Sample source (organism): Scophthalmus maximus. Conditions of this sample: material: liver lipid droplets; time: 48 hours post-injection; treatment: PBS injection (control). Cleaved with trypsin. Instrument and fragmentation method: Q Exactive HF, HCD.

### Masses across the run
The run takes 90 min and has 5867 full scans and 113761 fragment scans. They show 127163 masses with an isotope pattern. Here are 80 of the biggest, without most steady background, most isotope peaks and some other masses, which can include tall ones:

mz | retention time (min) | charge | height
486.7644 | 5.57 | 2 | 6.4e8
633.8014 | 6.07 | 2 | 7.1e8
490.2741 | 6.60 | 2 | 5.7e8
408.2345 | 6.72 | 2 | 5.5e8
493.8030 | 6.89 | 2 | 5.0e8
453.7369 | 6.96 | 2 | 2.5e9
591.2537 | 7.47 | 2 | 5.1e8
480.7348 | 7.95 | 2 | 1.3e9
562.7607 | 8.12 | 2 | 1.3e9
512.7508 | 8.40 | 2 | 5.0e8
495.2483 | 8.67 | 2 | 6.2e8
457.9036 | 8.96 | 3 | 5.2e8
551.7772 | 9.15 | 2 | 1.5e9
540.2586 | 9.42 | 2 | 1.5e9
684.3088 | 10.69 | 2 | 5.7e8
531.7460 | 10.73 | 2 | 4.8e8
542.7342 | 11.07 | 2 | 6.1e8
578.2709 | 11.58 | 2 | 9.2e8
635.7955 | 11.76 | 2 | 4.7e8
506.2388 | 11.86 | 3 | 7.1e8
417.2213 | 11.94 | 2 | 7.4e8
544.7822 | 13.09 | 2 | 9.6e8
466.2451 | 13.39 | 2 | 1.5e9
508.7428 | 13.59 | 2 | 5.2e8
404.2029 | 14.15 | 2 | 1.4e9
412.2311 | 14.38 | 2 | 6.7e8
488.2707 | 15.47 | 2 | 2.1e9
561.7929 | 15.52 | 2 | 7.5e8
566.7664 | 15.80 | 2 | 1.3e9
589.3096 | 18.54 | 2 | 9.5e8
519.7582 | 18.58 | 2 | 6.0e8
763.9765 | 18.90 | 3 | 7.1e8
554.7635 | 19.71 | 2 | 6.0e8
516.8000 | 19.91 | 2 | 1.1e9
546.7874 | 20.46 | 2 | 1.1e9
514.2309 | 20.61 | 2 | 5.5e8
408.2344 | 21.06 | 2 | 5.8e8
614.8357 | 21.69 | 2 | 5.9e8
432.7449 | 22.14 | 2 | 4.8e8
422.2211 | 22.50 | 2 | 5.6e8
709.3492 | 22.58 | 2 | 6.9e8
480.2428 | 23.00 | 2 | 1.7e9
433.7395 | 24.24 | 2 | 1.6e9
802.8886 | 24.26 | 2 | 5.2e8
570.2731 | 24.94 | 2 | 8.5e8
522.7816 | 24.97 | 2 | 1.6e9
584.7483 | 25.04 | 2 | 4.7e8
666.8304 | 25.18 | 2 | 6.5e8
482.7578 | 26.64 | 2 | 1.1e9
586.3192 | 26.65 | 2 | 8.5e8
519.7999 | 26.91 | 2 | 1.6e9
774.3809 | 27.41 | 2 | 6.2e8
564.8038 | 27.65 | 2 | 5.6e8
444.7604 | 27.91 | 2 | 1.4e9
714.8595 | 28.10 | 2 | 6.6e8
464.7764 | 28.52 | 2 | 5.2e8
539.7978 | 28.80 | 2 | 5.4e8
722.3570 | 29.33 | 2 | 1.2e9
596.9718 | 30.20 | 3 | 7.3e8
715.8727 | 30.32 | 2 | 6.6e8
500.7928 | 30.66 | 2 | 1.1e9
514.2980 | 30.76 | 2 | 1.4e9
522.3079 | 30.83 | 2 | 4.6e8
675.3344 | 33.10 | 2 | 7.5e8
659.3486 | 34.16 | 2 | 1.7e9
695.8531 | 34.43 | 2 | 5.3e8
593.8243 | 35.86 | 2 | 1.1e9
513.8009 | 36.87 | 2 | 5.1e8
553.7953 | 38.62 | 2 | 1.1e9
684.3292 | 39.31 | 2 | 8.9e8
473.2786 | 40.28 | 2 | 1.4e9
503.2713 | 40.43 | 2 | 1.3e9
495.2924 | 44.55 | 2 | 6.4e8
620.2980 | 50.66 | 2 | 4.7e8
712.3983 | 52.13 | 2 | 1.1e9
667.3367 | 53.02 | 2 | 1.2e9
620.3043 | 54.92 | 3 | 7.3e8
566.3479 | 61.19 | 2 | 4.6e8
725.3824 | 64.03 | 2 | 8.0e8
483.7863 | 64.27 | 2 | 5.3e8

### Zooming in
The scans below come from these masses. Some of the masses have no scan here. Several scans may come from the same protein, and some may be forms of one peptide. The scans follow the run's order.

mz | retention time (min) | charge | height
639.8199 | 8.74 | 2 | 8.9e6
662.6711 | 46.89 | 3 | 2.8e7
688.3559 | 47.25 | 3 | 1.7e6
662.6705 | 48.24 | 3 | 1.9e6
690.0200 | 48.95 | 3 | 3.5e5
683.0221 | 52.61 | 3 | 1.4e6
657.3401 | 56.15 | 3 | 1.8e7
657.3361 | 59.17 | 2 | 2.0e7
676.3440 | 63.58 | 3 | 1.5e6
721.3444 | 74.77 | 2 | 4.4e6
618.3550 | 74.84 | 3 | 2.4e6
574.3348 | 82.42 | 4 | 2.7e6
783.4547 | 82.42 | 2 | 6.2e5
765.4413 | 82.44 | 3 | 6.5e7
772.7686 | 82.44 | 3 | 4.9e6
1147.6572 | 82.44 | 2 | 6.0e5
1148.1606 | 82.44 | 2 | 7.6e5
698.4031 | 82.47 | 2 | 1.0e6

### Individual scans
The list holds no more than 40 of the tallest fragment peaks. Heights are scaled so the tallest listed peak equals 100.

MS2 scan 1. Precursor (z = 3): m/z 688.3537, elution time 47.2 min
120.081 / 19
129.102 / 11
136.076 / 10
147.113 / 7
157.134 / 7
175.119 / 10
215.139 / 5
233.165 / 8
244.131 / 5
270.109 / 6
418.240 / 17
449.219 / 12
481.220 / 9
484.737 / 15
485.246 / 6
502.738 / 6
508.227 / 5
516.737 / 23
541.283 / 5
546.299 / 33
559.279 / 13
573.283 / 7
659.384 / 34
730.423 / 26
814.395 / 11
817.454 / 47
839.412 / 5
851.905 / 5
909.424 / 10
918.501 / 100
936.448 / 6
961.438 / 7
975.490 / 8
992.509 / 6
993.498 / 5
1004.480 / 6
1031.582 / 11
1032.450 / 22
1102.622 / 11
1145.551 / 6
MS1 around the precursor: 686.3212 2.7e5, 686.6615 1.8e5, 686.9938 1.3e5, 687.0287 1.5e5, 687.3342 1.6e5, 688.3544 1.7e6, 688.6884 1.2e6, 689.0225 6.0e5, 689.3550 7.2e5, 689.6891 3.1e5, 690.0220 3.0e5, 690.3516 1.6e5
Fragment assignments: 175.119: y1 | 418.240: y4 | 546.299: y5 | 659.384: y6 | 730.423: y7 | 817.454: y8 | 918.501: y9 | 1031.582: y10 | 1102.622: y11 | 975.490: y18^2 | 814.395: b7 | 961.438: b8 | 481.220: b8^2 | 516.737: b9^2 | 1145.551: b10 | 573.283: b10^2 | 508.227: b9-17^2 | 936.448: b18-17^2 | 215.139: int. IT | 244.131: int. N[Deamidated]K
Proposed peptide: IN[Deamidated]KEDNVM[Oxidation]AITSALQTAAR - 55%; INKEDN[Deamidated]VM[Oxidation]AITSALQTAAR - 40%
From: Dolichyl-diphosphooligosaccharide--protein glycosyltransferase subunit 2 (F2P81_013115, A0A6A4SPZ3)

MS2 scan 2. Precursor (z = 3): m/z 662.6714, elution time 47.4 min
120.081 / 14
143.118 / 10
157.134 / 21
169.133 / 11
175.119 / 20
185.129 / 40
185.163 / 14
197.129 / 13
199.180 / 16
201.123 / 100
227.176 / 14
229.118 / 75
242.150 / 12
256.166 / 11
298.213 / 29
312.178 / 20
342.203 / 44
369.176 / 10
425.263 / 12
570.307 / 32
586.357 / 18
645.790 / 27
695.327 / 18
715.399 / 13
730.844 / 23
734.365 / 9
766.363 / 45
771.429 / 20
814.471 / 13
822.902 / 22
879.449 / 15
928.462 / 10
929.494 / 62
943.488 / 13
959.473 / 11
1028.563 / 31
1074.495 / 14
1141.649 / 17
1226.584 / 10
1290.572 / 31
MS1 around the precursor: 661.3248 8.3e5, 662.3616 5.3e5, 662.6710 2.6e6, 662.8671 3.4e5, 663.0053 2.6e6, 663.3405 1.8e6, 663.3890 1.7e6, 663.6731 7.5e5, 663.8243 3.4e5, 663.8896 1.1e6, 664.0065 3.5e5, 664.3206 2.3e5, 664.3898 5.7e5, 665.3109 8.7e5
Fragment assignments: 175.119: y1 | 312.178: y2 | 425.263: y3 | 959.473: y8 | 1074.495: y9 | 1290.572: y11 | 645.790: y11^2 | 695.327: y12^2 | 730.844: y13^2 | 766.363: y14^2 | 822.902: y15^2 | 879.449: y16^2 | 229.118: b2 | 342.203: b3 | 1226.584: y11-64 | 734.365: y14-64^2 | 201.123: a2 | 157.134: int. LA-28 | 185.129: int. LA | 199.180: int. IL-28 | 227.176: int. IL | 242.150: int. QI | 256.166: int. LAA | 298.213: int. LLA
Proposed peptide: DILLAAVSEDSTM[Oxidation]AQIHR - 99%
From: Dolichyl-diphosphooligosaccharide--protein glycosyltransferase subunit 2 (F2P81_013115, A0A6A4SPZ3)

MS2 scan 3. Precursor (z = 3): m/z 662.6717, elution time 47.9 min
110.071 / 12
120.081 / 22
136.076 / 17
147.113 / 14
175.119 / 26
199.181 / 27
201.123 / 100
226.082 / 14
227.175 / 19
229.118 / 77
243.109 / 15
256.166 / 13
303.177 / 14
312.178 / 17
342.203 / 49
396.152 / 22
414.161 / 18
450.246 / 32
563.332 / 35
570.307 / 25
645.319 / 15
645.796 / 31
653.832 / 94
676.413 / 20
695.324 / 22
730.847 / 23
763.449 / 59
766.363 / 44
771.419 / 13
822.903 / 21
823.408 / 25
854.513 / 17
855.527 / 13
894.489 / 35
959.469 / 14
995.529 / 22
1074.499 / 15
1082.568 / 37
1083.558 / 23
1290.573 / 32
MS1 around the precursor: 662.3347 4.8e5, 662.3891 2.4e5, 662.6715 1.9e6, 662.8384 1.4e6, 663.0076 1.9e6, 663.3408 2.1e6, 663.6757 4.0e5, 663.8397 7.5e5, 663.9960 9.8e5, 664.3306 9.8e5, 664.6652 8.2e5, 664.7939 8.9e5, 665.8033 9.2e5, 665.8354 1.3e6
Same precursor as scan 2 and at about the same time. Shared peaks include that scan's y8, y9, y11, y11^2, y12^2, y13^2, y14^2 and y15^2.
Fragment assignments: 175.119: y1 | 312.178: y2 | 959.469: y8 | 1074.499: y9 | 1290.573: y11 | 645.796: y11^2 | 695.324: y12^2 | 730.847: y13^2 | 766.363: y14^2 | 822.903: y15^2 | 229.118: b2 | 342.203: b3 | 894.489: b9-18 | 201.123: a2 | 199.181: int. IL-28 | 227.175: int. IL | 256.166: int. LAA | 110.071: imm H | 823.408: y15^2 isotope
Proposed peptide: DILLAAVSEDSTM[Oxidation]AQIHR - 99%
From: Dolichyl-diphosphooligosaccharide--protein glycosyltransferase subunit 2 (F2P81_013115, A0A6A4SPZ3)
Apparently also in the isolation window: QNSTMSILFAGR (2+, m/z 662.84): 243.109: b2 | 303.177: y3 | 450.246: y4 | 563.332: y5 | 676.413: y6 | 763.449: y7 | 995.529: y9 | 1082.568: y10

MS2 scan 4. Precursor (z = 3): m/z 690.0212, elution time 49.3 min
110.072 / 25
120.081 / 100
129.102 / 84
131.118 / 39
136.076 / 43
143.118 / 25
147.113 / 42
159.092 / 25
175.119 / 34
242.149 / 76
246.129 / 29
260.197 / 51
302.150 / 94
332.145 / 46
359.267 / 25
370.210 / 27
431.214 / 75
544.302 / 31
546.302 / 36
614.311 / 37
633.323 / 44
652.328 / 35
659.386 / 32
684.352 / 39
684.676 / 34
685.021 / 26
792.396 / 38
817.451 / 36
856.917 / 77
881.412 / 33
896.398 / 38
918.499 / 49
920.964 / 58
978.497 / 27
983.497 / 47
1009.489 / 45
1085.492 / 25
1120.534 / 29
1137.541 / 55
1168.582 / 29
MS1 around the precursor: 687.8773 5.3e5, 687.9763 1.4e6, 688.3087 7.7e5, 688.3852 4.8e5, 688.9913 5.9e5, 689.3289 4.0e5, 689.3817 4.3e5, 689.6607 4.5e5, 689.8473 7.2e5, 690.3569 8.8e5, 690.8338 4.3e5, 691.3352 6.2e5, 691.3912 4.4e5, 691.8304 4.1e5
Fragment assignments: 175.119: y1 | 546.302: y5 | 659.386: y6 | 817.451: y8 | 918.499: y9 | 792.396: y15^2 | 856.917: y16^2 | 920.964: y17^2 | 614.311: y17^3 | 652.328: y18^3 | 684.352: p-17^3
Proposed peptide: INKEDNVMAITSALQTAAR and a sodium ion in place of a proton (+21.982 Da), position not fixed by the fragments - 40%; something unlisted - 60%
From: Dolichyl-diphosphooligosaccharide--protein glycosyltransferase subunit 2 (F2P81_013115, A0A6A4SPZ3), if the peptide is right

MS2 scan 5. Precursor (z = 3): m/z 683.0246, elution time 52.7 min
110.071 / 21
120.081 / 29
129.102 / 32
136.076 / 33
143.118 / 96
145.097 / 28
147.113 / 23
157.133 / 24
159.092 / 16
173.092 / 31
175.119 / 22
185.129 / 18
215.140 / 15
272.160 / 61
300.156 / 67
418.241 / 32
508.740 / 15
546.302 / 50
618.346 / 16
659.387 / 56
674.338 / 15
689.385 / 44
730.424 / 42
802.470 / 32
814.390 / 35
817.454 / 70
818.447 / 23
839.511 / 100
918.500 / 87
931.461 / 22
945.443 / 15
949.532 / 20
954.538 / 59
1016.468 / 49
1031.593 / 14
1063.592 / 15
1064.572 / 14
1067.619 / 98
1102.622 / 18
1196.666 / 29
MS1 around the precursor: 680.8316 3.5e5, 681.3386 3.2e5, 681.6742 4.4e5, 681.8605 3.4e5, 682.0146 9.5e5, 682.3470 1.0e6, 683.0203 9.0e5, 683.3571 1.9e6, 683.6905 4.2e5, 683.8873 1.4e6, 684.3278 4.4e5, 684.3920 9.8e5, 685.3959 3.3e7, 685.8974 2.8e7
Fragment assignments: 175.119: y1 | 418.241: y4 | 546.302: y5 | 659.387: y6 | 730.424: y7 | 817.454: y8 | 918.500: y9 | 1031.593: y10 | 1102.622: y11 | 814.390: b7 | 945.443: b8 | 1016.468: b9 | 508.740: b9^2 | 272.160: int. SAL
Proposed peptide: IN[Deamidated]KEDNVMAITSALQTAAR - 55%; INKEDN[Deamidated]VMAITSALQTAAR - 40%
From: Dolichyl-diphosphooligosaccharide--protein glycosyltransferase subunit 2 (F2P81_013115, A0A6A4SPZ3)

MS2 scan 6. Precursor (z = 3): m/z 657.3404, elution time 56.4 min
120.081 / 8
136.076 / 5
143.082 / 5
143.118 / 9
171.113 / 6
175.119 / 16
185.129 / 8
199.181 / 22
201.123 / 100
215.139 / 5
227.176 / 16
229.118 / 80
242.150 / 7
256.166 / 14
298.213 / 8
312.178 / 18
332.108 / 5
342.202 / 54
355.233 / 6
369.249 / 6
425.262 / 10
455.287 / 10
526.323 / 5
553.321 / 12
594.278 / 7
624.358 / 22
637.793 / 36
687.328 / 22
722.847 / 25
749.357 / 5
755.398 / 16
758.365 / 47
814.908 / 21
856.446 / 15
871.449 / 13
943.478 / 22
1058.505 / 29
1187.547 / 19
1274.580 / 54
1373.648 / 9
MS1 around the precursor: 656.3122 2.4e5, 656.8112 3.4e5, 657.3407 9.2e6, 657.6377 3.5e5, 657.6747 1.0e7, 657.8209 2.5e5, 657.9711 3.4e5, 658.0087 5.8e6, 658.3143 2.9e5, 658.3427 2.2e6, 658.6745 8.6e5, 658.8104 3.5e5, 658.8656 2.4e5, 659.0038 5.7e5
Against scan 2, the neutral mass is about 15.99 Da lighter. Recurring here: that scan's b2, b3, y1, y2 and y3. Shifted by that mass, divided by the ion's charge: scan 2's y8 to 943.478, y9 to 1058.505, y11 to 1274.580, y11^2 to 637.793, y12^2 to 687.328.
Fragment assignments: 175.119: y1 | 312.178: y2 | 425.262: y3 | 553.321: y4 | 624.358: y5 | 755.398: y6 | 856.446: y7 | 943.478: y8 | 1058.505: y9 | 1187.547: y10 | 594.278: y10^2 | 1274.580: y11 | 637.793: y11^2 | 1373.648: y12 | 687.328: y12^2 | 722.847: y13^2 | 758.365: y14^2 | 814.908: y15^2 | 871.449: y16^2 | 229.118: b2 | 342.202: b3 | 455.287: b4 | 526.323: b5 | 749.357: y14-18^2 | 201.123: a2 | 143.082: int. AA | 143.118: int. AV-28 | 171.113: int. AV | 185.129: int. LA | 199.181: int. IL-28 | 227.176: int. IL | 242.150: int. QI | 256.166: int. LAA | 298.213: int. LLA | 332.108: int. SED | 355.233: int. LAAV | 369.249: int. LLAA
Proposed peptide: DILLAAVSEDSTMAQIHR - 99%
From: Dolichyl-diphosphooligosaccharide--protein glycosyltransferase subunit 2 (F2P81_013115, A0A6A4SPZ3)

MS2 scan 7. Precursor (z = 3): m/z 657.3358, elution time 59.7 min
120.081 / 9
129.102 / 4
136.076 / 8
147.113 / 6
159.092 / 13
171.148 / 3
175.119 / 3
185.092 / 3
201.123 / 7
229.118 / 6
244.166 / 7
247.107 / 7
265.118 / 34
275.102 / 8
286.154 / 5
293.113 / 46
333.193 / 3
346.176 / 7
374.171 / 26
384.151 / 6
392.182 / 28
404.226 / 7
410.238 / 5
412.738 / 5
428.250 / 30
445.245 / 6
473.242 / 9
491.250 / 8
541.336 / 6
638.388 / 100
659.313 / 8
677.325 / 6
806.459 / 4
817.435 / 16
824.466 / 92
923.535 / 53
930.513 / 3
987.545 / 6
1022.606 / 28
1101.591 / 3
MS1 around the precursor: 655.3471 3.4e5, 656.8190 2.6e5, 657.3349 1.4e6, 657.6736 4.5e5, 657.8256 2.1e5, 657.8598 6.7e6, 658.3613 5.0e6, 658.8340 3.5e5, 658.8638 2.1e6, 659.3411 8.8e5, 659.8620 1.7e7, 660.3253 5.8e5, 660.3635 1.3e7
Fragment assignments: 175.119: y1 | 229.118: b2 | 201.123: a2
Proposed peptide: DILLAAVSEDSTMAQIHR - 60%; something unlisted - 40%
From: Dolichyl-diphosphooligosaccharide--protein glycosyltransferase subunit 2 (F2P81_013115, A0A6A4SPZ3), if the peptide is right
Apparently also in the isolation window: EYVVWPLPSPK (2+, m/z 657.86): 147.113: y1 | 244.166: y2 | 293.113: b2 | 392.182: b3 | 428.250: y4 | 491.250: b4 | 541.336: y5 | 638.388: y6 | 677.325: b5 | 824.466: y7 | 923.535: y8 | 1022.606: y9

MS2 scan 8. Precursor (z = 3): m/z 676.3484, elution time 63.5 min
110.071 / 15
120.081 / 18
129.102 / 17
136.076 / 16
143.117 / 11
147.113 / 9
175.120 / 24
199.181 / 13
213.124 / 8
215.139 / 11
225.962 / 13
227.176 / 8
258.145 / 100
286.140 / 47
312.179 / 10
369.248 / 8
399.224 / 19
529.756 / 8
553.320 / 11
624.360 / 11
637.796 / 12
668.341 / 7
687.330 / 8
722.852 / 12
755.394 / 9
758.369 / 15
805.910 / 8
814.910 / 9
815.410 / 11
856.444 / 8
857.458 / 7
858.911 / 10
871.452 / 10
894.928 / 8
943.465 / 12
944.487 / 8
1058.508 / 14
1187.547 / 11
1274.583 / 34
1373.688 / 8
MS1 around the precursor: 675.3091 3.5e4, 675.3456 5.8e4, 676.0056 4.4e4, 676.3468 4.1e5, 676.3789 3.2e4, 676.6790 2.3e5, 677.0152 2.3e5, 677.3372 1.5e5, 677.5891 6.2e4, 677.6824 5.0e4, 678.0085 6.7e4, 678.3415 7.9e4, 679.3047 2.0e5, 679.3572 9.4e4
Against scan 6, the neutral mass is about 57.02 Da heavier. Shared peaks include that scan's y10, y11, y11^2, y12^2, y13^2, y14^2, y15^2 and y16^2. Moved by the same mass: that scan's b2 to 286.140, b3 to 399.224.
Fragment assignments: 175.120: y1 | 312.179: y2 | 553.320: y4 | 624.360: y5 | 755.394: y6 | 856.444: y7 | 1058.508: y9 | 529.756: y9^2 | 1187.547: y10 | 1274.583: y11 | 637.796: y11^2 | 687.330: y12^2 | 722.852: y13^2 | 758.369: y14^2 | 814.910: y15^2 | 871.452: y16^2 | 286.140: b2 | 399.224: b3 | 805.910: y15-18^2 | 258.145: a2 | 199.181: int. IL-28 | 227.176: int. IL | 369.248: int. LLAA | 110.071: imm H | 815.410: y15^2 isotope
Proposed peptide: [Carbamidomethyl]-DILLAAVSEDSTMAQIHR - 65%; D[Carbamidomethyl]ILLAAVSEDSTMAQIHR - 5%; something unlisted - 30%
From: Dolichyl-diphosphooligosaccharide--protein glycosyltransferase subunit 2 (F2P81_013115, A0A6A4SPZ3), if the peptide is right

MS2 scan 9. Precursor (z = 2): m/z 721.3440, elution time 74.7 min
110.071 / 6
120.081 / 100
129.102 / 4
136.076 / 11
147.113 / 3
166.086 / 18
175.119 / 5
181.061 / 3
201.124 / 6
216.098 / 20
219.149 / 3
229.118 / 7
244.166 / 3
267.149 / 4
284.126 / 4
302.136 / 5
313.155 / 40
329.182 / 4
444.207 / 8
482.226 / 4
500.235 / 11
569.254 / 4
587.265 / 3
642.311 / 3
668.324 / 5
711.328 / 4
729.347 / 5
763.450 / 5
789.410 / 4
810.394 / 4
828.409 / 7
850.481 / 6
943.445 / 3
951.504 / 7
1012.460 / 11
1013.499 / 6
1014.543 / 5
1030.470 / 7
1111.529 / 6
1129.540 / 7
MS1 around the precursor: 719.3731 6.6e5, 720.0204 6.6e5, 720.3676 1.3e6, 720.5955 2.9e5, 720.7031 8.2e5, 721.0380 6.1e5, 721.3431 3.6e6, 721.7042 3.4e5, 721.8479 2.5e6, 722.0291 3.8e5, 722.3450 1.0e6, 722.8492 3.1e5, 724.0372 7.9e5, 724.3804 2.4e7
Fragment assignments: 166.086: y1 | 313.155: y2 | 216.098: b2 | 329.182: b3 | 444.207: b4 | 642.311: b6 | 729.347: b7 | 828.409: b8 | 943.445: b9 | 1030.470: b10 | 1129.540: b11 | 711.328: b7-18 | 810.394: b8-18 | 1012.460: b10-18 | 1111.529: b11-18 | 201.124: int. LD-28 | 229.118: int. LD | 284.126: int. SVD-18 | 302.136: int. SVD | 500.235: int. PTSVD | 587.265: int. PTSVDS | 120.081: imm F
Proposed peptide: SQLDPTSVDSVFF - 99%
From: Dolichyl-diphosphooligosaccharide--protein glycosyltransferase subunit 2 (F2P81_013115, A0A6A4SPZ3)

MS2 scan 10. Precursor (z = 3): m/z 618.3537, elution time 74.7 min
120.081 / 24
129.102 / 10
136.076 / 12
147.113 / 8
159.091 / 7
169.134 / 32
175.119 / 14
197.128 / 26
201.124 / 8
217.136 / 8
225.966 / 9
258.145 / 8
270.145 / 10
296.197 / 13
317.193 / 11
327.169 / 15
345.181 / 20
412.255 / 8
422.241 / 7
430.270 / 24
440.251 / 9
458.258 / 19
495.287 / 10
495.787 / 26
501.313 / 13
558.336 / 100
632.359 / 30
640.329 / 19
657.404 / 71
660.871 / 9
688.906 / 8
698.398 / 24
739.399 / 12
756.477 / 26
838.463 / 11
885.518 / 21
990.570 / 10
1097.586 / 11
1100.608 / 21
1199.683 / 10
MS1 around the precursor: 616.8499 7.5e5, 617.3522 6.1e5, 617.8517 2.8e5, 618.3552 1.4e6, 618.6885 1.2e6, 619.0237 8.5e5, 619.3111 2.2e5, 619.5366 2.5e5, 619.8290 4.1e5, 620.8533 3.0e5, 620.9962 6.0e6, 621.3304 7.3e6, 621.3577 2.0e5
Fragment assignments: 175.119: y1 | 317.193: y3 | 430.270: y4 | 501.313: y5 | 558.336: y6 | 657.404: y7 | 756.477: y8 | 885.518: y9 | 1100.608: y11 | 1199.683: y12 | 698.398: y14^2 | 345.181: b4 | 458.258: b5 | 1097.586: b11 | 270.145: b3-18 | 327.169: b4-18 | 440.251: b5-18 | 169.134: int. PV-28 | 197.128: int. PV | 201.124: int. SL | 258.145: int. SLG | 296.197: int. PVV | 640.329: int. PVVSQE
Proposed peptide: SSLGLPVVSQEVVGALAAR - 99%
From: Dolichyl-diphosphooligosaccharide--protein glycosyltransferase subunit 2 (F2P81_013115, A0A6A4SPZ3)

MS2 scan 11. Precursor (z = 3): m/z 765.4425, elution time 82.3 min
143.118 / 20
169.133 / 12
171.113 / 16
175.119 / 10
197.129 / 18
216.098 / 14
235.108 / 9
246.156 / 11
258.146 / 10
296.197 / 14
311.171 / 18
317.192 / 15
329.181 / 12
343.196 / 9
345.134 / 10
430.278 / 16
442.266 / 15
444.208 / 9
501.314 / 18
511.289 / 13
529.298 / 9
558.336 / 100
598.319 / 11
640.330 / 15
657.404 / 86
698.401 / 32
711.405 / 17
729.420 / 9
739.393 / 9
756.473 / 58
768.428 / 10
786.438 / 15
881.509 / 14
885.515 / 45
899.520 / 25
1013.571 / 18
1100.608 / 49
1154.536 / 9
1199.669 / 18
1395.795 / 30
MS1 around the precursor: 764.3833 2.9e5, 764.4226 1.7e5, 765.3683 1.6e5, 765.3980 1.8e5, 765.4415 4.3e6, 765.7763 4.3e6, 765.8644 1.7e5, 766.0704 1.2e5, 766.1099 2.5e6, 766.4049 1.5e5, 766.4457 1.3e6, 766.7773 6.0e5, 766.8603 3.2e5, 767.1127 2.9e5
Against scan 10, the neutral mass is about 441.27 Da heavier. Shared peaks include scan 10's y5, y6, y7, y8, y9, y11, y12 and y14^2. Shifted by that mass: that scan's b4 to 786.438 (b9 here), b5 to 899.520 (b10 here).
Fragment assignments: 175.119: y1 | 246.156: y2 | 317.192: y3 | 430.278: y4 | 501.314: y5 | 558.336: y6 | 657.404: y7 | 756.473: y8 | 885.515: y9 | 1013.571: y10 | 1100.608: y11 | 1199.669: y12 | 1395.795: y14 | 698.401: y14^2 | 171.113: b2 | 258.146: b3 | 329.181: b4 | 442.266: b5 | 529.298: b6 | 729.420: b8 | 786.438: b9 | 899.520: b10 | 311.171: b4-18 | 511.289: b6-18 | 598.319: b7-18 | 711.405: b8-18 | 768.428: b9-18 | 881.509: b10-18 | 143.118: a2 | 169.133: int. PV-28 | 197.129: int. PV | 216.098: int. SQ | 296.197: int. PVV | 444.208: int. VSQE | 640.330: int. PVVSQE
Proposed peptide: AVSALSSLGLPVVSQEVVGALAAR - 99%
From: Dolichyl-diphosphooligosaccharide--protein glycosyltransferase subunit 2 (F2P81_013115, A0A6A4SPZ3)

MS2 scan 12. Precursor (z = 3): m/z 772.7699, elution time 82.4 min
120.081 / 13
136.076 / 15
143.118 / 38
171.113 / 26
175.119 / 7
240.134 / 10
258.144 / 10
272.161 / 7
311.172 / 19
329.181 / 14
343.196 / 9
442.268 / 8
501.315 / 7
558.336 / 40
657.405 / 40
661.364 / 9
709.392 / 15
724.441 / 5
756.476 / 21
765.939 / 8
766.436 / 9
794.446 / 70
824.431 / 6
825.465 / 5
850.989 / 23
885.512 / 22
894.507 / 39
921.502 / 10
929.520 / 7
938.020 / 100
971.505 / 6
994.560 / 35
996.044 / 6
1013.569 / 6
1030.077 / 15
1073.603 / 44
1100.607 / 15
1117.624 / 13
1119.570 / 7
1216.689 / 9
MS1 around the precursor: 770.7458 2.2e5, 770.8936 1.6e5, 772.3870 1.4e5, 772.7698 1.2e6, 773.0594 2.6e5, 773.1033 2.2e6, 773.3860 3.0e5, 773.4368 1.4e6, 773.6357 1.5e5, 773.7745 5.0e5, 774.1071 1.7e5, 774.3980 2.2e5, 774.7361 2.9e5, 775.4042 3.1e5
Fragment assignments: none made
Proposed peptide: unknown

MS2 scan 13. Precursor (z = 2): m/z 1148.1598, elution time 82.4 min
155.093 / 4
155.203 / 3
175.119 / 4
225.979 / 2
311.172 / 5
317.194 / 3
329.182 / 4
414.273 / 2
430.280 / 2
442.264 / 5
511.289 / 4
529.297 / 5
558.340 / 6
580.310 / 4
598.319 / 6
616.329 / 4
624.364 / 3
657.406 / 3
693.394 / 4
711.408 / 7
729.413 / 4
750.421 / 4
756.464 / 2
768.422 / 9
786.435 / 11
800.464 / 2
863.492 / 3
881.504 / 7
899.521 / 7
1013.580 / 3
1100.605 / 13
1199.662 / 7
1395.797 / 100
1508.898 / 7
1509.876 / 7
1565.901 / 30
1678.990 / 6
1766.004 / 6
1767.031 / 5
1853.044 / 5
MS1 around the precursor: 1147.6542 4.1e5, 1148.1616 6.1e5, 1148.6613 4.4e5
Fragment assignments: 175.119: y1 | 317.194: y3 | 430.280: y4 | 558.340: y6 | 657.406: y7 | 756.464: y8 | 1013.580: y10 | 1100.605: y11 | 1199.662: y12 | 1395.797: y14 | 1508.898: y15 | 1565.901: y16 | 1678.990: y17 | 1766.004: y18 | 1853.044: y19 | 329.182: b4 | 442.264: b5 | 529.297: b6 | 616.329: b7 | 729.413: b8 | 786.435: b9 | 899.521: b10 | 311.172: b4-18 | 511.289: b6-18 | 598.319: b7-18 | 711.408: b8-18 | 768.422: b9-18 | 881.504: b10-18 | 414.273: a5
Proposed peptide: AVSALSSLGLPVVSQEVVGALAAR at M+1 - 99%
From: Dolichyl-diphosphooligosaccharide--protein glycosyltransferase subunit 2 (F2P81_013115, A0A6A4SPZ3)

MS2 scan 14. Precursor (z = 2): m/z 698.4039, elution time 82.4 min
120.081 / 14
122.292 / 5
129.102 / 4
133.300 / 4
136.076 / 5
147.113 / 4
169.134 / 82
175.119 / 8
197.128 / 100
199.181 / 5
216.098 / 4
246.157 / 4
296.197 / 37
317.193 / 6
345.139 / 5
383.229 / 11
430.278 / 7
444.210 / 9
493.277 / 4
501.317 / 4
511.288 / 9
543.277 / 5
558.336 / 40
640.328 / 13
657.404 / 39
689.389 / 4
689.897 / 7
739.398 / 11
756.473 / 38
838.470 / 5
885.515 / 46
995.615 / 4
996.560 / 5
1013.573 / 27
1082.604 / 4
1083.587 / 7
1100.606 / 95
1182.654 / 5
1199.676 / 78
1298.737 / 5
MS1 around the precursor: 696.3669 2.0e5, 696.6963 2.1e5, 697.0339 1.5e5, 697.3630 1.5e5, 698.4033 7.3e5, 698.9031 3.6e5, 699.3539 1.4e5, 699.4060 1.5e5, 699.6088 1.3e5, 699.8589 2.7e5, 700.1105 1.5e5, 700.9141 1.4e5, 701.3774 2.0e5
Compared with scan 10, this peptide measures about 457.25 Da lighter. The peaks in common include that scan's y4, y5, y6, y7, y8, y9, y11 and y12. Shifted by that mass: scan 10's b11 to 640.328 (b6 here).
Fragment assignments: 175.119: y1 | 246.157: y2 | 317.193: y3 | 430.278: y4 | 501.317: y5 | 558.336: y6 | 657.404: y7 | 756.473: y8 | 885.515: y9 | 1013.573: y10 | 1100.606: y11 | 1199.676: y12 | 1298.737: y13 | 197.128: b2 | 296.197: b3 | 383.229: b4 | 511.288: b5 | 640.328: b6 | 739.398: b7 | 838.470: b8 | 1082.604: y11-18 | 1083.587: y11-17 | 1182.654: y12-17 | 493.277: b5-18 | 169.134: a2 | 689.389: p-18^2 | 216.098: int. SQ | 345.139: int. SQE | 444.210: int. VSQE | 689.897: p-18^2 isotope
Proposed peptide: PVVSQEVVGALAAR - 99%
From: Dolichyl-diphosphooligosaccharide--protein glycosyltransferase subunit 2 (F2P81_013115, A0A6A4SPZ3)

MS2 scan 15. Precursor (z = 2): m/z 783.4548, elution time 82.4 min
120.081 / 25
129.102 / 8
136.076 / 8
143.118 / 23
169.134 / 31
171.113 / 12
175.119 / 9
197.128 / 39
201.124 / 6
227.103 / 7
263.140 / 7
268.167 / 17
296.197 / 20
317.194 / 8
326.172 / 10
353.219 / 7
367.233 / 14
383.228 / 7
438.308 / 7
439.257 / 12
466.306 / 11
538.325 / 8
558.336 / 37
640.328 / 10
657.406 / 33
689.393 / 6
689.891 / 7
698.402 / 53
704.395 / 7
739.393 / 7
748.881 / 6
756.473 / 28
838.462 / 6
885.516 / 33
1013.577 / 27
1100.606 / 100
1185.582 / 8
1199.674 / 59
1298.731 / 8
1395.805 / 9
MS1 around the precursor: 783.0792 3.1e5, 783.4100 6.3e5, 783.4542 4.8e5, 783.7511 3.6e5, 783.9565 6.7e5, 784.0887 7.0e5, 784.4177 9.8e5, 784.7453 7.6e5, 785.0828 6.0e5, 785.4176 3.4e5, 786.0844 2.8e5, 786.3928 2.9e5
Compared with scan 14, the neutral mass is about 170.10 Da heavier. Recurring here: scan 14's y6, y7, y8, y9, y10, y11, y12 and y13. Moved by the same mass: that scan's b2 to 367.233 (b4 here), b3 to 466.306 (b5 here).
Fragment assignments: 175.119: y1 | 317.194: y3 | 558.336: y6 | 657.406: y7 | 756.473: y8 | 885.516: y9 | 1013.577: y10 | 1100.606: y11 | 1199.674: y12 | 1298.731: y13 | 1395.805: y14 | 698.402: y14^2 | 171.113: b2 | 268.167: b3 | 367.233: b4 | 466.306: b5 | 689.393: y14-18^2 | 689.891: y14-17^2 | 143.118: a2 | 438.308: a5 | 169.134: int. PV-28 | 197.128: int. PV | 296.197: int. PVV | 383.228: int. PVVS | 640.328: int. PVVSQE
Proposed peptide: GLPVVSQEVVGALAAR - 99%
From: Dolichyl-diphosphooligosaccharide--protein glycosyltransferase subunit 2 (F2P81_013115, A0A6A4SPZ3)

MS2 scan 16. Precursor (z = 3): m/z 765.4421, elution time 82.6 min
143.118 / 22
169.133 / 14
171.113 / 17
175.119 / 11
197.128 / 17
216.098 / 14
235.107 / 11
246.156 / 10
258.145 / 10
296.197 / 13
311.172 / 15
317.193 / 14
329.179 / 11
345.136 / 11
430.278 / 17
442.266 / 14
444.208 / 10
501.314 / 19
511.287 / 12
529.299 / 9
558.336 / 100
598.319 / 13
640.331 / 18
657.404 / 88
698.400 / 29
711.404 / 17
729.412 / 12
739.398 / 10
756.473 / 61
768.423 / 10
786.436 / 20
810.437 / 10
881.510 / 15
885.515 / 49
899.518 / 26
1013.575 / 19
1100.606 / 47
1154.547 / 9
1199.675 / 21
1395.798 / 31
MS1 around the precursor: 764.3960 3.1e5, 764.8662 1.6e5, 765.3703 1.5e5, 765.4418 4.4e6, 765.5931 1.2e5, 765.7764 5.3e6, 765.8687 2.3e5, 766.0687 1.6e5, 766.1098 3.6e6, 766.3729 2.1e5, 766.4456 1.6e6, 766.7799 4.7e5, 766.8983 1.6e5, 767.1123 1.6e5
The same precursor as scan 11 and at about the same time. The peaks in common include scan 11's y7, y8, y9, y10, y11, y12, y14 and y14^2.
Fragment assignments: 175.119: y1 | 246.156: y2 | 317.193: y3 | 430.278: y4 | 501.314: y5 | 558.336: y6 | 657.404: y7 | 756.473: y8 | 885.515: y9 | 1013.575: y10 | 1100.606: y11 | 1199.675: y12 | 1395.798: y14 | 698.400: y14^2 | 171.113: b2 | 258.145: b3 | 329.179: b4 | 442.266: b5 | 529.299: b6 | 729.412: b8 | 786.436: b9 | 899.518: b10 | 311.172: b4-18 | 511.287: b6-18 | 598.319: b7-18 | 711.404: b8-18 | 768.423: b9-18 | 881.510: b10-18 | 143.118: a2 | 169.133: int. PV-28 | 197.128: int. PV | 216.098: int. SQ | 296.197: int. PVV | 444.208: int. VSQE | 640.331: int. PVVSQE
Proposed peptide: AVSALSSLGLPVVSQEVVGALAAR - 99%
From: Dolichyl-diphosphooligosaccharide--protein glycosyltransferase subunit 2 (F2P81_013115, A0A6A4SPZ3)

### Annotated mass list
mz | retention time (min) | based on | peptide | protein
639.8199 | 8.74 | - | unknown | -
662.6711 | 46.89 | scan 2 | DILLAAVSEDSTM[Oxidation]AQIHR | Dolichyl-diphosphooligosaccharide--protein glycosyltransferase subunit 2 (A0A6A4SPZ3)
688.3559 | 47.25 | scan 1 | IN[Deamidated]KEDNVM[Oxidation]AITSALQTAAR (site uncertain) | Dolichyl-diphosphooligosaccharide--protein glycosyltransferase subunit 2 (A0A6A4SPZ3)
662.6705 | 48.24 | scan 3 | DILLAAVSEDSTM[Oxidation]AQIHR | Dolichyl-diphosphooligosaccharide--protein glycosyltransferase subunit 2 (A0A6A4SPZ3)
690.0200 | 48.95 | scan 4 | INKEDNVMAITSALQTAAR + a sodium ion in place of a proton (+21.982 Da) (site open) (only a guess) | Dolichyl-diphosphooligosaccharide--protein glycosyltransferase subunit 2 (A0A6A4SPZ3), if the peptide is right
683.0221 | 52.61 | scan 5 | IN[Deamidated]KEDNVMAITSALQTAAR (site uncertain) | Dolichyl-diphosphooligosaccharide--protein glycosyltransferase subunit 2 (A0A6A4SPZ3)
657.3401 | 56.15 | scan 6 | DILLAAVSEDSTMAQIHR | Dolichyl-diphosphooligosaccharide--protein glycosyltransferase subunit 2 (A0A6A4SPZ3)
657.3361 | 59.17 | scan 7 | DILLAAVSEDSTMAQIHR (uncertain) | Dolichyl-diphosphooligosaccharide--protein glycosyltransferase subunit 2 (A0A6A4SPZ3), if the peptide is right
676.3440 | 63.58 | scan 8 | [Carbamidomethyl]-DILLAAVSEDSTMAQIHR (uncertain) | Dolichyl-diphosphooligosaccharide--protein glycosyltransferase subunit 2 (A0A6A4SPZ3), if the peptide is right
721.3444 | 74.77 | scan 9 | SQLDPTSVDSVFF | Dolichyl-diphosphooligosaccharide--protein glycosyltransferase subunit 2 (A0A6A4SPZ3)
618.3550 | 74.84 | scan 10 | SSLGLPVVSQEVVGALAAR | Dolichyl-diphosphooligosaccharide--protein glycosyltransferase subunit 2 (A0A6A4SPZ3)
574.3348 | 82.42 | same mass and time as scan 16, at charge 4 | AVSALSSLGLPVVSQEVVGALAAR | Dolichyl-diphosphooligosaccharide--protein glycosyltransferase subunit 2 (A0A6A4SPZ3)
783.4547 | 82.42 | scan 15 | GLPVVSQEVVGALAAR | Dolichyl-diphosphooligosaccharide--protein glycosyltransferase subunit 2 (A0A6A4SPZ3)
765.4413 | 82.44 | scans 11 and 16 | AVSALSSLGLPVVSQEVVGALAAR | Dolichyl-diphosphooligosaccharide--protein glycosyltransferase subunit 2 (A0A6A4SPZ3)
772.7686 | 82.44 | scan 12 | unknown | -
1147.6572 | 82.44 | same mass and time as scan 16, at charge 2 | AVSALSSLGLPVVSQEVVGALAAR | Dolichyl-diphosphooligosaccharide--protein glycosyltransferase subunit 2 (A0A6A4SPZ3)
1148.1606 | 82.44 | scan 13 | AVSALSSLGLPVVSQEVVGALAAR at M+1 | Dolichyl-diphosphooligosaccharide--protein glycosyltransferase subunit 2 (A0A6A4SPZ3)
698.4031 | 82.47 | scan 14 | PVVSQEVVGALAAR | Dolichyl-diphosphooligosaccharide--protein glycosyltransferase subunit 2 (A0A6A4SPZ3)

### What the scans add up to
- Scans 1, 2, 3, 5, 6, 9, 10, 11, 13, 14, 15 and 16: 7 peptides of Dolichyl-diphosphooligosaccharide--protein glycosyltransferase subunit 2 (F2P81_013115, A0A6A4SPZ3). These scans cover residues 1248-1260 and 1281-1341 of its 1803 residues. Scans 4, 7 and 8 may belong here too.